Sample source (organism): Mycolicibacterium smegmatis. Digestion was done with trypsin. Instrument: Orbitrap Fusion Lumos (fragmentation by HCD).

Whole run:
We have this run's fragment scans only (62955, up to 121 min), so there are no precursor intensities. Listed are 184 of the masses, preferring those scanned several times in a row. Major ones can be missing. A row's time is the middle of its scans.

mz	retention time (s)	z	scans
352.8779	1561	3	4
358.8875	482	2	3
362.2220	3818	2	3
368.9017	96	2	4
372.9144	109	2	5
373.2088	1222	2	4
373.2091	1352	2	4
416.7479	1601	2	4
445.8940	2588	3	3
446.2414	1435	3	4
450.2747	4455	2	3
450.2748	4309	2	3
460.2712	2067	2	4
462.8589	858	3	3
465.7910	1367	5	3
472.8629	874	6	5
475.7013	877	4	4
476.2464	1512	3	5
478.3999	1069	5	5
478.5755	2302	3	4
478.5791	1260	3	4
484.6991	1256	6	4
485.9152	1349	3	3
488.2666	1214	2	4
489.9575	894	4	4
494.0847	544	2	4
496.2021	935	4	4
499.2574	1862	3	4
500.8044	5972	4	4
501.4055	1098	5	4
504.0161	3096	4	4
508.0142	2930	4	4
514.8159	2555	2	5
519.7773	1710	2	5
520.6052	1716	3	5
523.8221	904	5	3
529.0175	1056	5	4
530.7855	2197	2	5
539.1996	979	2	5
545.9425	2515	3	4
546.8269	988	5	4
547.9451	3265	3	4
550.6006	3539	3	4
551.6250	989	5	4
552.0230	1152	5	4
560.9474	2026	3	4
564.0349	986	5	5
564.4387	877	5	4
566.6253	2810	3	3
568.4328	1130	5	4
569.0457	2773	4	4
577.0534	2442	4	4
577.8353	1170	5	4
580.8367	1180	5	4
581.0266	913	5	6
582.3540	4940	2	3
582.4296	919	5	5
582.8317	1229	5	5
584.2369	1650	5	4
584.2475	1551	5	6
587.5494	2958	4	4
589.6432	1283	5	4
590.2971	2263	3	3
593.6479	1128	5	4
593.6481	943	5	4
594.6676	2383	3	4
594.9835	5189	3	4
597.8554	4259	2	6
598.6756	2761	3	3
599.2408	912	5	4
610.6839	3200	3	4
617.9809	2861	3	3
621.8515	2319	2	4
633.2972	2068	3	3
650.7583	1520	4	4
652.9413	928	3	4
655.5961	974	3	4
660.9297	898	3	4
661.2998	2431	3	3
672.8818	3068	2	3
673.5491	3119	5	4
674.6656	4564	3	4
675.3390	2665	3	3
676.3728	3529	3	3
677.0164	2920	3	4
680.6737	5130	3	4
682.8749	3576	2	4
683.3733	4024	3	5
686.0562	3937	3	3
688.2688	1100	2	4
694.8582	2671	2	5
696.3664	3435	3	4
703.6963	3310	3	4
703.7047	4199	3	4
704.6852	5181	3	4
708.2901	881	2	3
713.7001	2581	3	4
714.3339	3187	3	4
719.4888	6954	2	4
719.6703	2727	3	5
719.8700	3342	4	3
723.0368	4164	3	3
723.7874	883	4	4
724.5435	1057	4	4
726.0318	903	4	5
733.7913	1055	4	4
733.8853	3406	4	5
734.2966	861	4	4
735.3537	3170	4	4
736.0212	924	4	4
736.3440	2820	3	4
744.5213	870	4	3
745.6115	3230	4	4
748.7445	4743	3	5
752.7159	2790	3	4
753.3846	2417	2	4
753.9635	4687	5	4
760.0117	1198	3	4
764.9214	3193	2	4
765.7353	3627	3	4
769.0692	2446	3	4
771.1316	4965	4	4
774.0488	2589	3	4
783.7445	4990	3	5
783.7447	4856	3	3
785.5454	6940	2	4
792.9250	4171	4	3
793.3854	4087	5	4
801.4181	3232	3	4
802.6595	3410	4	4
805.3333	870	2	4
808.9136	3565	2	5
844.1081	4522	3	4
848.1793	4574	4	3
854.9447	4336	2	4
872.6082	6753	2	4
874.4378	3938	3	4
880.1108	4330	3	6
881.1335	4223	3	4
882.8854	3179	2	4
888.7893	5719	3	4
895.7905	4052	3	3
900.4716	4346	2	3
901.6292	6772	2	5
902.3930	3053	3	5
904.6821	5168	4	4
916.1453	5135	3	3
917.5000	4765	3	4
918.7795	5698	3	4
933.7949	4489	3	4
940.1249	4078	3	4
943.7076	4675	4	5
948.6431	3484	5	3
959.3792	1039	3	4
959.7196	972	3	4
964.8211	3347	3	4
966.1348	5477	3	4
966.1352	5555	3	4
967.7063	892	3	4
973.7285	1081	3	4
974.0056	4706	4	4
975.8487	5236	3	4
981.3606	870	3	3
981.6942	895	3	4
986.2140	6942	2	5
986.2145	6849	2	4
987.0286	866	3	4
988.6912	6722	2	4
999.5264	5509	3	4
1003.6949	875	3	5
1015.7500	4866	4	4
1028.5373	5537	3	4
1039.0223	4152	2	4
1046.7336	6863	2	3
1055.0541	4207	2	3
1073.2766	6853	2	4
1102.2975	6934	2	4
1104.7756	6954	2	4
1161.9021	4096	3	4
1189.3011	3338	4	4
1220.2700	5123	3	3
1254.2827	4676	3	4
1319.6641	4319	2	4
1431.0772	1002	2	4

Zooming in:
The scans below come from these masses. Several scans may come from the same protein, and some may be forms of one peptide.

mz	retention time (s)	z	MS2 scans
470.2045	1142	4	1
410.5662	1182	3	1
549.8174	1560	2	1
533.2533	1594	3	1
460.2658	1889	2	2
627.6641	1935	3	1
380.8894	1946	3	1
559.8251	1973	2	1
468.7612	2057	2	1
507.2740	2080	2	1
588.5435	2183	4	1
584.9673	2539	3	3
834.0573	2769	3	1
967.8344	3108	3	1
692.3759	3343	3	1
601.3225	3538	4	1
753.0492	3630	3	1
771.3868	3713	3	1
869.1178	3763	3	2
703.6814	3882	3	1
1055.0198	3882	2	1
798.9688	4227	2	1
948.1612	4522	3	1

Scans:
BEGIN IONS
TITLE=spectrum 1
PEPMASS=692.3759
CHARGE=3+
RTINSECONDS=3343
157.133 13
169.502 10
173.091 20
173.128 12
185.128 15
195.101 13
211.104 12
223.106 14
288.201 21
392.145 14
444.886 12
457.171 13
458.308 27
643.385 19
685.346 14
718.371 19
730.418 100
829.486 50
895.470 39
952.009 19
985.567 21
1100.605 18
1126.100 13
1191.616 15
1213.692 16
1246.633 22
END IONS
Labelled peaks: 288.201 [y2], 458.308 [y4], 643.385 [y6], 730.418 [y7], 829.486 [y8], 985.567 [y10], 1100.605 [y11], 1213.692 [y12], 895.470 [y17++], 952.009 [y18++], 173.091 [b2], 1246.633 [b12], 157.133 [internal AI-CO], 185.128 [internal AI], 392.145 [internal DEF]
Sequence: TAIDEFGKIDGVVSNAGILR - 0.99
Protein: Short-chain dehydrogenase/reductase SDR (MSMEI_0093, I7F4L2)

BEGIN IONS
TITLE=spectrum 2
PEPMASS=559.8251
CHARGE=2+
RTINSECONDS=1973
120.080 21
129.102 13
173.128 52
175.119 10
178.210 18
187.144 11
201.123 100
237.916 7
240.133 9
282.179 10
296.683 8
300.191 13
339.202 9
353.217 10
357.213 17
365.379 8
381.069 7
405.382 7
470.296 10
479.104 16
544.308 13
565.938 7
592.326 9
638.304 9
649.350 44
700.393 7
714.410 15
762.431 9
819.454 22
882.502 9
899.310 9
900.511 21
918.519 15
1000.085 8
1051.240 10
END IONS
Labelled peaks: 592.326 [y6], 649.350 [y7], 762.431 [y8], 819.454 [y9], 918.519 [y10], 201.123 [b2], 300.191 [b3], 357.213 [b4], 470.296 [b5], 900.511 [b10], 282.179 [b3-H2O], 339.202 [b4-H2O], 882.502 [b10-H2O], 173.128 [a2]
Sequence: SLVGLGGTKSIS - 0.99
Protein: Keratin, type II cytoskeletal 2 epidermal (KRT2, P35908, Homo sapiens) (or a close relative), a common contaminant

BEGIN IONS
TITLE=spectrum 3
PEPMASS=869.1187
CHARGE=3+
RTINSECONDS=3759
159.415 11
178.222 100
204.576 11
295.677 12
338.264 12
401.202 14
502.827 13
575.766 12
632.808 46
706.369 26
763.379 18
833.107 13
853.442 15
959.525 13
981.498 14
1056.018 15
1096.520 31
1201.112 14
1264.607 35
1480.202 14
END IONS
Labelled peaks: 706.369 [y6], 853.442 [y7], 981.498 [y8], 1096.520 [y9], 1264.607 [y11], 632.808 [y11++], 401.202 [b4], 575.766 [y10-NH3++], 1201.112 [y22-H2O++]
Sequence: ADTLVELAEKTGLPADQFTSTIER - 0.90
Protein: 3-oxosteroid 1-dehydrogenase (ksdD, A0R4S9)

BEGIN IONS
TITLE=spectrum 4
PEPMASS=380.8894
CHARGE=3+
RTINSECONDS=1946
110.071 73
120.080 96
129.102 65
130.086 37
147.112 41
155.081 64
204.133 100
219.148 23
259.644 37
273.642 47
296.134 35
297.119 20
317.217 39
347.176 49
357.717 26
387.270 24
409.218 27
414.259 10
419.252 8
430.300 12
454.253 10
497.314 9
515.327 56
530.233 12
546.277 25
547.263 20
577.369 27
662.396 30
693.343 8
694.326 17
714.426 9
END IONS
Labelled peaks: 147.112 [y1], 204.133 [y2], 317.217 [y3], 430.300 [y4], 577.369 [y5], 714.426 [y6], 357.717 [y6++], 414.259 [y7++], 129.102 [y1-H2O], 130.086 [y1-NH3], 296.134 [b3-H2O], 297.119 [b3-NH3], 409.218 [b4-H2O], 546.277 [b5-H2O], 547.263 [b5-NH3], 273.642 [b5-H2O++], 693.343 [b6-H2O], 694.326 [b6-NH3], 347.176 [b6-H2O++], 110.071 [imm. H], 120.080 [imm. F]
Sequence: QANLHFIIGK - 0.99
Protein: Large ribosomal subunit protein uL1 (rplA, A0QS46)

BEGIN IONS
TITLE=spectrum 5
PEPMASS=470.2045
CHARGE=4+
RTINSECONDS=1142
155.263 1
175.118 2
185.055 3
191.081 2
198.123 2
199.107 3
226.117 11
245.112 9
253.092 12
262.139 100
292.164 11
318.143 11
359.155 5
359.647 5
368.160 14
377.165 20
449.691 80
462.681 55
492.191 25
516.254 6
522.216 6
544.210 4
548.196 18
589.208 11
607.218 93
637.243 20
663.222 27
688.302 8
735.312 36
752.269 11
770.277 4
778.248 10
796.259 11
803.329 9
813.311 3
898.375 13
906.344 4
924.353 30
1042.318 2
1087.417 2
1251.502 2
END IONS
Labelled peaks: none made
Sequence: none found

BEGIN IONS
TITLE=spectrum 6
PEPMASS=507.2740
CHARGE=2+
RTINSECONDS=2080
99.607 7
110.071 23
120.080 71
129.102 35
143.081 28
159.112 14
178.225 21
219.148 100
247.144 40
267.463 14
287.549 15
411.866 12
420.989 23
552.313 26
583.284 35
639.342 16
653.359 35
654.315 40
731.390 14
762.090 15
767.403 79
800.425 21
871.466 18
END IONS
Labelled peaks: 552.313 [y4], 653.359 [y5], 800.425 [y6], 871.466 [y7], 143.081 [b2], 120.080 [imm. F]
Sequence: AAAFTTLYR - 0.90
Protein: Na+/H+ antiporter (MSMEG_4682, A0R1A5)

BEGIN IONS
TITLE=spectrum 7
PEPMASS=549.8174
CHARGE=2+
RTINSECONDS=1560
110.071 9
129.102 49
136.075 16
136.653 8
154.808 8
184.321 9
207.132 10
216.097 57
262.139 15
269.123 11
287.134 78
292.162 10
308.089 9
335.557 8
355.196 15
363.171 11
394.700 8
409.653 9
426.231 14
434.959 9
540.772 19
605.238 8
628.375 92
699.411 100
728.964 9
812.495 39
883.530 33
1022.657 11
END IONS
Labelled peaks: 628.375 [y6], 699.411 [y7], 812.495 [y8], 883.530 [y9], 216.097 [b2], 287.134 [b3], 269.123 [b3-H2O]
Sequence: TNAIAPIAATR - 0.90
Protein: Short-chain dehydrogenase/reductase SDR (MSMEI_0093, I7F4L2)

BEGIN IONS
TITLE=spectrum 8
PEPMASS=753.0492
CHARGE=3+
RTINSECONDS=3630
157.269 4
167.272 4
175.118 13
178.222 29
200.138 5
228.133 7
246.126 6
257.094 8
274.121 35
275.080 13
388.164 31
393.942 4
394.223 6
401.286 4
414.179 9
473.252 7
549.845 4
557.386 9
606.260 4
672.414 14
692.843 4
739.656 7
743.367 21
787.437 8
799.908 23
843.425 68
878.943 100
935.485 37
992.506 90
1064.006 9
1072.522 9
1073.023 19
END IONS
Labelled peaks: 175.118 [y1], 401.286 [y3], 557.386 [y4], 672.414 [y5], 787.437 [y6], 394.223 [y6++], 692.843 [y11++], 743.367 [y12++], 799.908 [y13++], 843.425 [y14++], 878.943 [y15++], 935.485 [y16++], 992.506 [y17++], 1072.522 [y18++], 274.121 [b2], 388.164 [b3], 1064.006 [y18-NH3++], 246.126 [a2], 200.138 [internal NL-CO], 228.133 [internal NL], 275.080 [internal C(+57.02)N], 1073.023 [y18++ 13C]
Sequence: LC(+57.02)NLASITSFTFDDDRLIR - 0.99
Protein: Phosphoglycerate mutase (MSMEI_0944, I7G4H8)

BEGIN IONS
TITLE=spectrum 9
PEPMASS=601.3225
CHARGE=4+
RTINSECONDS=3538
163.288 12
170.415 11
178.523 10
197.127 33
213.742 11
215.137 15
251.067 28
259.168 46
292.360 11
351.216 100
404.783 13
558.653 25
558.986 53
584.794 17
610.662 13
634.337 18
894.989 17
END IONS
Labelled peaks: none made
Sequence: none found

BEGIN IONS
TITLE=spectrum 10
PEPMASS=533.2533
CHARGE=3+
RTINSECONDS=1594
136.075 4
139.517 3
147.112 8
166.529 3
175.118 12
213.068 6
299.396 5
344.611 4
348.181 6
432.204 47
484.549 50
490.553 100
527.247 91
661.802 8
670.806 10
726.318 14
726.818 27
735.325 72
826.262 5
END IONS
Labelled peaks: none made
Sequence: unknown

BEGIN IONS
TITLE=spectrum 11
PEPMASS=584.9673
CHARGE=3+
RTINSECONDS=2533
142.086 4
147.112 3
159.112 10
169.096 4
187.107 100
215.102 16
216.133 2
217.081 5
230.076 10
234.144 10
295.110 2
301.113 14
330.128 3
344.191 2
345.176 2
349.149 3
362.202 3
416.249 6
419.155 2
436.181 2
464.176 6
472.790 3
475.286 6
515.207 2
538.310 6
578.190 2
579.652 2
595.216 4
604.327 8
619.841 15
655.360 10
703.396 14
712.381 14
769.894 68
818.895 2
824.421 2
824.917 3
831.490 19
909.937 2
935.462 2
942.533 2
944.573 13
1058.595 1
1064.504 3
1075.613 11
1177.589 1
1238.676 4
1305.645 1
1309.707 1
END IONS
Labelled peaks: 147.112 [y1], 234.144 [y2], 362.202 [y3], 475.286 [y4], 604.327 [y5], 703.396 [y6], 831.490 [y7], 416.249 [y7++], 944.573 [y8], 472.790 [y8++], 1075.613 [y9], 538.310 [y9++], 1238.676 [y10], 619.841 [y10++], 1309.707 [y11], 655.360 [y11++], 712.381 [y12++], 769.894 [y13++], 215.102 [b2], 330.128 [b3], 515.207 [b5], 216.133 [y2-H2O], 344.191 [y3-H2O], 345.176 [y3-NH3], 1058.595 [y9-NH3], 187.107 [a2], 230.076 [internal DN], 295.110 [internal YM], 301.113 [internal DNA], 349.149 [internal NAY], 464.176 [internal DNAY]
Sequence: DVDNAYMIKVELQSK - 0.99
Protein: Keratin, type II cytoskeletal 2 epidermal (KRT2, P35908, Homo sapiens) (or a close relative), a common contaminant

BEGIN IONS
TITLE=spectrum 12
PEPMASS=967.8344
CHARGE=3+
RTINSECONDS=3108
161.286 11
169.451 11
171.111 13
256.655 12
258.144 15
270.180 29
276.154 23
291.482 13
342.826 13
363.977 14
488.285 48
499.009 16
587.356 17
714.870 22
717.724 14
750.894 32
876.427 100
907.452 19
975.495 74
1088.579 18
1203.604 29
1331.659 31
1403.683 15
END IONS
Labelled peaks: 276.154 [y2], 876.427 [y8], 975.495 [y9], 1088.579 [y10], 1203.604 [y11], 1331.659 [y13], 171.111 [b2], 270.180 [b3], 488.285 [b5], 587.356 [b6], 714.870 [b14++], 907.452 [b19++], 258.144 [y2-H2O]
Sequence: VAVFAVGEKAEQAQAAGADIVGSDDLIEK - 0.90
Protein: Large ribosomal subunit protein uL1 (rplA, A0QS46)

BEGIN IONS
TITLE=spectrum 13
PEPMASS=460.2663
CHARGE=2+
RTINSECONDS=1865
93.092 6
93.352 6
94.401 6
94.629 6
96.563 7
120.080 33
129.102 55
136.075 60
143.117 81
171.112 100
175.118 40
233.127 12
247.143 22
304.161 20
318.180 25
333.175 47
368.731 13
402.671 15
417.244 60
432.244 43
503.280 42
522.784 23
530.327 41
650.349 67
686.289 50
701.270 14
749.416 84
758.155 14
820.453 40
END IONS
Labelled peaks: 333.175 [y3], 432.244 [y4], 503.280 [y5], 650.349 [y6], 749.416 [y7], 820.453 [y8], 171.112 [b2], 417.244 [b4], 129.102 [y1-H2O], 143.117 [a2], 247.143 [internal VF], 318.180 [internal AVF], 120.080 [imm. F]
Sequence: VAVFAVGEK - 0.99
Protein: Large ribosomal subunit protein uL1 (rplA, A0QS46)

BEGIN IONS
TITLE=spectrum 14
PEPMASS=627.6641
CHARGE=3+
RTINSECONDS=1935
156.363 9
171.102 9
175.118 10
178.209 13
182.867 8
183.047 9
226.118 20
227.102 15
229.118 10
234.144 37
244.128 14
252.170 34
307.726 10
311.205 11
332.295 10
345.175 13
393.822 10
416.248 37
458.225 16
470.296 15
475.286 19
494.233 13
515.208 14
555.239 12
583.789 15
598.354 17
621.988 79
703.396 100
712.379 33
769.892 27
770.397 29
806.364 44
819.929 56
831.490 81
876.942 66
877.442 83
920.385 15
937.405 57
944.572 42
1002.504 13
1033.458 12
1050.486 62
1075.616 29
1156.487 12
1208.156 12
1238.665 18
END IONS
Against scan 11, this peptide measures about 128.09 Da heavier. Shared peaks include that scan's y6, y7, y7++, y8, y9, y10, y12++ and y13++. Moved by the same mass: that scan's b3 to 458.225 (b4 here).
Labelled peaks: 234.144 [y2], 475.286 [y4], 703.396 [y6], 831.490 [y7], 416.248 [y7++], 944.572 [y8], 1075.616 [y9], 1238.665 [y10], 712.379 [y12++], 769.892 [y13++], 876.942 [y15++], 244.128 [b2], 458.225 [b4], 806.364 [b7], 937.405 [b8], 1050.486 [b9], 345.175 [y3-NH3], 226.118 [b2-H2O], 227.102 [b2-NH3], 555.239 [b5-NH3], 920.385 [b8-NH3], 1033.458 [b9-NH3], 621.988 [parent-NH3+++], 229.118 [internal VE], 470.296 [internal IKVE], 770.397 [y13++ 13C], 877.442 [y15++ 13C]
Sequence: KDVDNAYMIKVELQSK - 0.99
Protein: Keratin, type II cytoskeletal 2 epidermal (KRT2, P35908, Homo sapiens) (or a close relative), a common contaminant

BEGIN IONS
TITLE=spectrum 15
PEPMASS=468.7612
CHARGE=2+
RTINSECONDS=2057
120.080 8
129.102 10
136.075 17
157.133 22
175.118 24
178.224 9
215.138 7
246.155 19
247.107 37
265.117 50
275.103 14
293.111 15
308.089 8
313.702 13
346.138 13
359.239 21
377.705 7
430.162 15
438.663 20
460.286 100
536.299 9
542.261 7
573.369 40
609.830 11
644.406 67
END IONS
Labelled peaks: 175.118 [y1], 246.155 [y2], 359.239 [y3], 460.286 [y4], 573.369 [y5], 644.406 [y6], 293.111 [b2], 313.702 [y6-H2O++], 275.103 [b2-H2O], 346.138 [b3-H2O], 265.117 [a2], 215.138 [internal LT], 136.075 [imm. Y]
Sequence: EYALTLAR - 0.99
Protein: Short-chain dehydrogenase/reductase SDR (MSMEI_0093, I7F4L2)

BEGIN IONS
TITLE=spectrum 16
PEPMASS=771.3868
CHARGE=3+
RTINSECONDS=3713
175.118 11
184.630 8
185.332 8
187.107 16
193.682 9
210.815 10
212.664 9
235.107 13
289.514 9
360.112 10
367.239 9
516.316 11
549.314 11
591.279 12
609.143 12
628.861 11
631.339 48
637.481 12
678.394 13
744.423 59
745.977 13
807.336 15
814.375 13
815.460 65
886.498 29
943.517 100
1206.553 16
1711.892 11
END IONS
Labelled peaks: 175.118 [y1], 516.316 [y4], 631.339 [y5], 744.423 [y6], 815.460 [y7], 886.498 [y8], 943.517 [y9], 1206.553 [b11], 235.107 [internal SF]
Sequence: ASFDETKLAENYGAALDEVLR - 0.90
Protein: Large ribosomal subunit protein uL1 (rplA, A0QS46)

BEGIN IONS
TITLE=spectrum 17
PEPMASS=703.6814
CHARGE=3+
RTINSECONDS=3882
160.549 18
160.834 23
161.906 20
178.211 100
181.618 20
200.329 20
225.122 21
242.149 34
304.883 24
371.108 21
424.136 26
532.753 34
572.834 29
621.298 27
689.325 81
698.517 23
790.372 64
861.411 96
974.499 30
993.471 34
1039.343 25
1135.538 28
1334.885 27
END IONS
Labelled peaks: 689.325 [y6], 790.372 [y7], 861.411 [y8], 974.499 [y9], 242.149 [b2], 993.471 [b9], 1135.538 [b11], 225.122 [b2-NH3]
Sequence: IQGGFLDFDAAIATPDQMAK - 0.90
Protein: Large ribosomal subunit protein uL1 (rplA, A0QS46)

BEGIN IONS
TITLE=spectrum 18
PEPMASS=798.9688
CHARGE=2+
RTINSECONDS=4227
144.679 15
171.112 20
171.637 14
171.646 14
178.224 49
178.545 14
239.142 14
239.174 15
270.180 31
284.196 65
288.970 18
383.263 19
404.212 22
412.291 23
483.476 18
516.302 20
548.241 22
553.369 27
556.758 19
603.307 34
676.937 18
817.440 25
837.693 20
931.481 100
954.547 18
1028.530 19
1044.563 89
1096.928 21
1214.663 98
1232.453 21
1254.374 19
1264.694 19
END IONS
Labelled peaks: 404.212 [y4], 603.307 [y6], 817.440 [y8], 931.481 [y9], 1044.563 [y10], 1214.663 [y12], 171.112 [b2], 284.196 [b3], 383.263 [b4], 553.369 [b6], 270.180 [internal GLV]
Sequence: LGLVGLINTLAQEGAK - 0.99
Protein: Short-chain dehydrogenase/reductase SDR (MSMEI_0093, I7F4L2)

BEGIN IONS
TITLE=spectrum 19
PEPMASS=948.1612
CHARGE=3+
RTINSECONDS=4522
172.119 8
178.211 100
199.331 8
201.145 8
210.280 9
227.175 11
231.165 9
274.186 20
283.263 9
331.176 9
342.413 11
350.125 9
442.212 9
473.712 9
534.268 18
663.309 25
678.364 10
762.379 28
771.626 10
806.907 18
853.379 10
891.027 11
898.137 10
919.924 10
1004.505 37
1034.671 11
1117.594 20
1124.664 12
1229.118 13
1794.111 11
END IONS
Labelled peaks: 274.186 [y2], 534.268 [y4], 663.309 [y5], 762.379 [y6], 1004.505 [y8], 1117.594 [y9], 227.175 [b2], 1124.664 [b11], 806.907 [b15++]
Sequence: ILVALNKSDAVDDEELIELVEMEVR - 0.90
Protein: Elongation factor Tu (tuf, A0QS98)

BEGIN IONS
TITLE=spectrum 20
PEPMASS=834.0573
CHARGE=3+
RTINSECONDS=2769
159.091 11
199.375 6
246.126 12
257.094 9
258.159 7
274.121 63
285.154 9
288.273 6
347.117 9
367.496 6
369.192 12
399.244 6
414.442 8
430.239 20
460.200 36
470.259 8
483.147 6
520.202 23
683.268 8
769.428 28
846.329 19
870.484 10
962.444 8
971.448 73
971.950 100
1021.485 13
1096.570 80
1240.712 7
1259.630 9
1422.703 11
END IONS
Labelled peaks: 430.239 [y4], 769.428 [y8], 870.484 [y9], 1096.570 [y11], 1259.630 [y12], 1422.703 [y13], 971.448 [y18++], 274.121 [b2], 460.200 [b3], 962.444 [y18-H2O++], 246.126 [a2], 347.117 [internal C(+57.02)W], 520.202 [internal PGYSD], 683.268 [internal PGYSDY], 159.091 [imm. W], 971.950 [y18++ 13C]
Sequence: LC(+57.02)WVPGYSDYYPETPGGKPTGR - 0.90
Protein: 3-oxosteroid 1-dehydrogenase (ksdD, A0R4S9)

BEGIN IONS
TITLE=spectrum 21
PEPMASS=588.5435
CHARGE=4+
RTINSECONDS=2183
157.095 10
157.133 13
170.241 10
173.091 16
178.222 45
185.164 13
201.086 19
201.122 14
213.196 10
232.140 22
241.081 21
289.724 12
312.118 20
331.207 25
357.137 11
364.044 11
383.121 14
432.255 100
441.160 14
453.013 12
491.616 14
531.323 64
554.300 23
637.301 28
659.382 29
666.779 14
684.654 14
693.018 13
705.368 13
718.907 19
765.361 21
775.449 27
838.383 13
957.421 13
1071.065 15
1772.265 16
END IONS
Labelled peaks: 232.140 [y2], 331.207 [y3], 432.255 [y4], 531.323 [y5], 659.382 [y6], 241.081 [b2-H2O], 312.118 [b3-H2O], 441.160 [b4-H2O], 838.383 [b14-NH3++], 157.095 [internal VG], 173.091 [internal EA-CO], 201.086 [internal EA], 201.122 [internal VT]
Sequence: EEAEALYHSKYEELQVTVGR - 0.90
Protein: Keratin, type II cytoskeletal 2 epidermal (KRT2, P35908, Homo sapiens) (or a close relative), a common contaminant

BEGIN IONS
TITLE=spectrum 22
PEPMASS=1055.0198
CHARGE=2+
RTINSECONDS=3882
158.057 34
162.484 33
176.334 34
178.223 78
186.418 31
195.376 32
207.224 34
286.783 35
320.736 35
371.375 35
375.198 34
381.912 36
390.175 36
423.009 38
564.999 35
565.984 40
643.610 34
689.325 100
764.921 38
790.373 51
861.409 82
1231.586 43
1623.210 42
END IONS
Same neutral mass as scan 17, in a different charge state and at about the same time. The peaks in common include that scan's y6, y7 and y8.
Labelled peaks: 689.325 [y6], 790.373 [y7], 861.409 [y8], 1231.586 [y12], 390.175 [internal QGGF]
Sequence: IQGGFLDFDAAIATPDQMAK - 0.60
Protein: Large ribosomal subunit protein uL1 (rplA, A0QS46), if the peptide is right

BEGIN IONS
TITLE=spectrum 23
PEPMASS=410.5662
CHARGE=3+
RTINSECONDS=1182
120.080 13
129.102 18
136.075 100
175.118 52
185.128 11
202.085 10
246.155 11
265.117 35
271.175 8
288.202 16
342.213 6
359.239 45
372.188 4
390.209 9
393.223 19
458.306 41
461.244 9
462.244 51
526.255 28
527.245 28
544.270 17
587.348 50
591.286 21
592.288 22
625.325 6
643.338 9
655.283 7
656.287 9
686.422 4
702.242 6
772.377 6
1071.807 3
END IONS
Labelled peaks: 175.118 [y1], 288.202 [y2], 359.239 [y3], 458.306 [y4], 587.348 [y5], 686.422 [y6], 372.188 [b3], 544.270 [b5], 643.338 [b6], 772.377 [b7], 271.175 [y2-NH3], 342.213 [y3-NH3], 120.080 [b2-H2O++], 526.255 [b5-H2O], 527.245 [b5-NH3], 625.325 [b6-H2O], 185.128 [internal AI]
Sequence: KQDATVEVAIR - 0.99
Protein: Large ribosomal subunit protein uL1 (rplA, A0QS46)

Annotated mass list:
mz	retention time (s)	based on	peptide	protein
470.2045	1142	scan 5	not assigned	-
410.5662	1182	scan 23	KQDATVEVAIR	rplA
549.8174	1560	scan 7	TNAIAPIAATR	Short-chain dehydrogenase/reductase SDR (I7F4L2)
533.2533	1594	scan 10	not assigned	-
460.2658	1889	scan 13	VAVFAVGEK	rplA
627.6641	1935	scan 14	KDVDNAYMIKVELQSK	KRT2 of Homo sapiens (or a close relative), a contaminant
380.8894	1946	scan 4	QANLHFIIGK	rplA
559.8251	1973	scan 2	SLVGLGGTKSIS	KRT2 of Homo sapiens (or a close relative), a contaminant
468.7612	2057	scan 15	EYALTLAR	Short-chain dehydrogenase/reductase SDR (I7F4L2)
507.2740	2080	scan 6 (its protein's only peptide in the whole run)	AAAFTTLYR	Na+/H+ antiporter (A0R1A5) (rests on one peptide)
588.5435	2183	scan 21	EEAEALYHSKYEELQVTVGR	KRT2 of Homo sapiens (or a close relative), a contaminant
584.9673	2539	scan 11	DVDNAYMIKVELQSK	KRT2 of Homo sapiens (or a close relative), a contaminant
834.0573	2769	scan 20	LC(+57.02)WVPGYSDYYPETPGGKPTGR	ksdD
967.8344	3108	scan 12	VAVFAVGEKAEQAQAAGADIVGSDDLIEK	rplA
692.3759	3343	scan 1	TAIDEFGKIDGVVSNAGILR	Short-chain dehydrogenase/reductase SDR (I7F4L2)
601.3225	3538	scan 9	not assigned	-
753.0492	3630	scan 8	LC(+57.02)NLASITSFTFDDDRLIR	Phosphoglycerate mutase (I7G4H8)
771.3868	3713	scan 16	ASFDETKLAENYGAALDEVLR	rplA
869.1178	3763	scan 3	ADTLVELAEKTGLPADQFTSTIER	ksdD
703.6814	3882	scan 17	IQGGFLDFDAAIATPDQMAK	rplA
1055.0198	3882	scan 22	IQGGFLDFDAAIATPDQMAK (uncertain)	rplA, if the peptide is right
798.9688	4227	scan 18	LGLVGLINTLAQEGAK	Short-chain dehydrogenase/reductase SDR (I7F4L2)
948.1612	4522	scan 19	ILVALNKSDAVDDEELIELVEMEVR	tuf

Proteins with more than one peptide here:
- Scans 1, 7, 15 and 18: 4 peptides of Short-chain dehydrogenase/reductase SDR (MSMEI_0093, I7F4L2). These scans cover residues 20-27, 84-103, 168-183 and 188-198 of its 287 residues.
- Scans 2, 11, 14 and 21: 4 peptides of Keratin, type II cytoskeletal 2 epidermal (KRT2, P35908, Homo sapiens), a common contaminant. These scans cover residues 62-73, 287-302 and 365-384 of its 639 residues.
- Scans 3 and 20: 2 peptides of 3-oxosteroid 1-dehydrogenase (ksdD, A0R4S9). These scans cover residues 113-134 and 422-445 of its 569 residues.
- Scans 4, 12, 13, 16, 17 and 23: 6 peptides of Large ribosomal subunit protein uL1 (rplA, A0QS46). These scans cover residues 37-47, 75-123 and 168-198 of its 235 residues. Scan 22 may belong here too.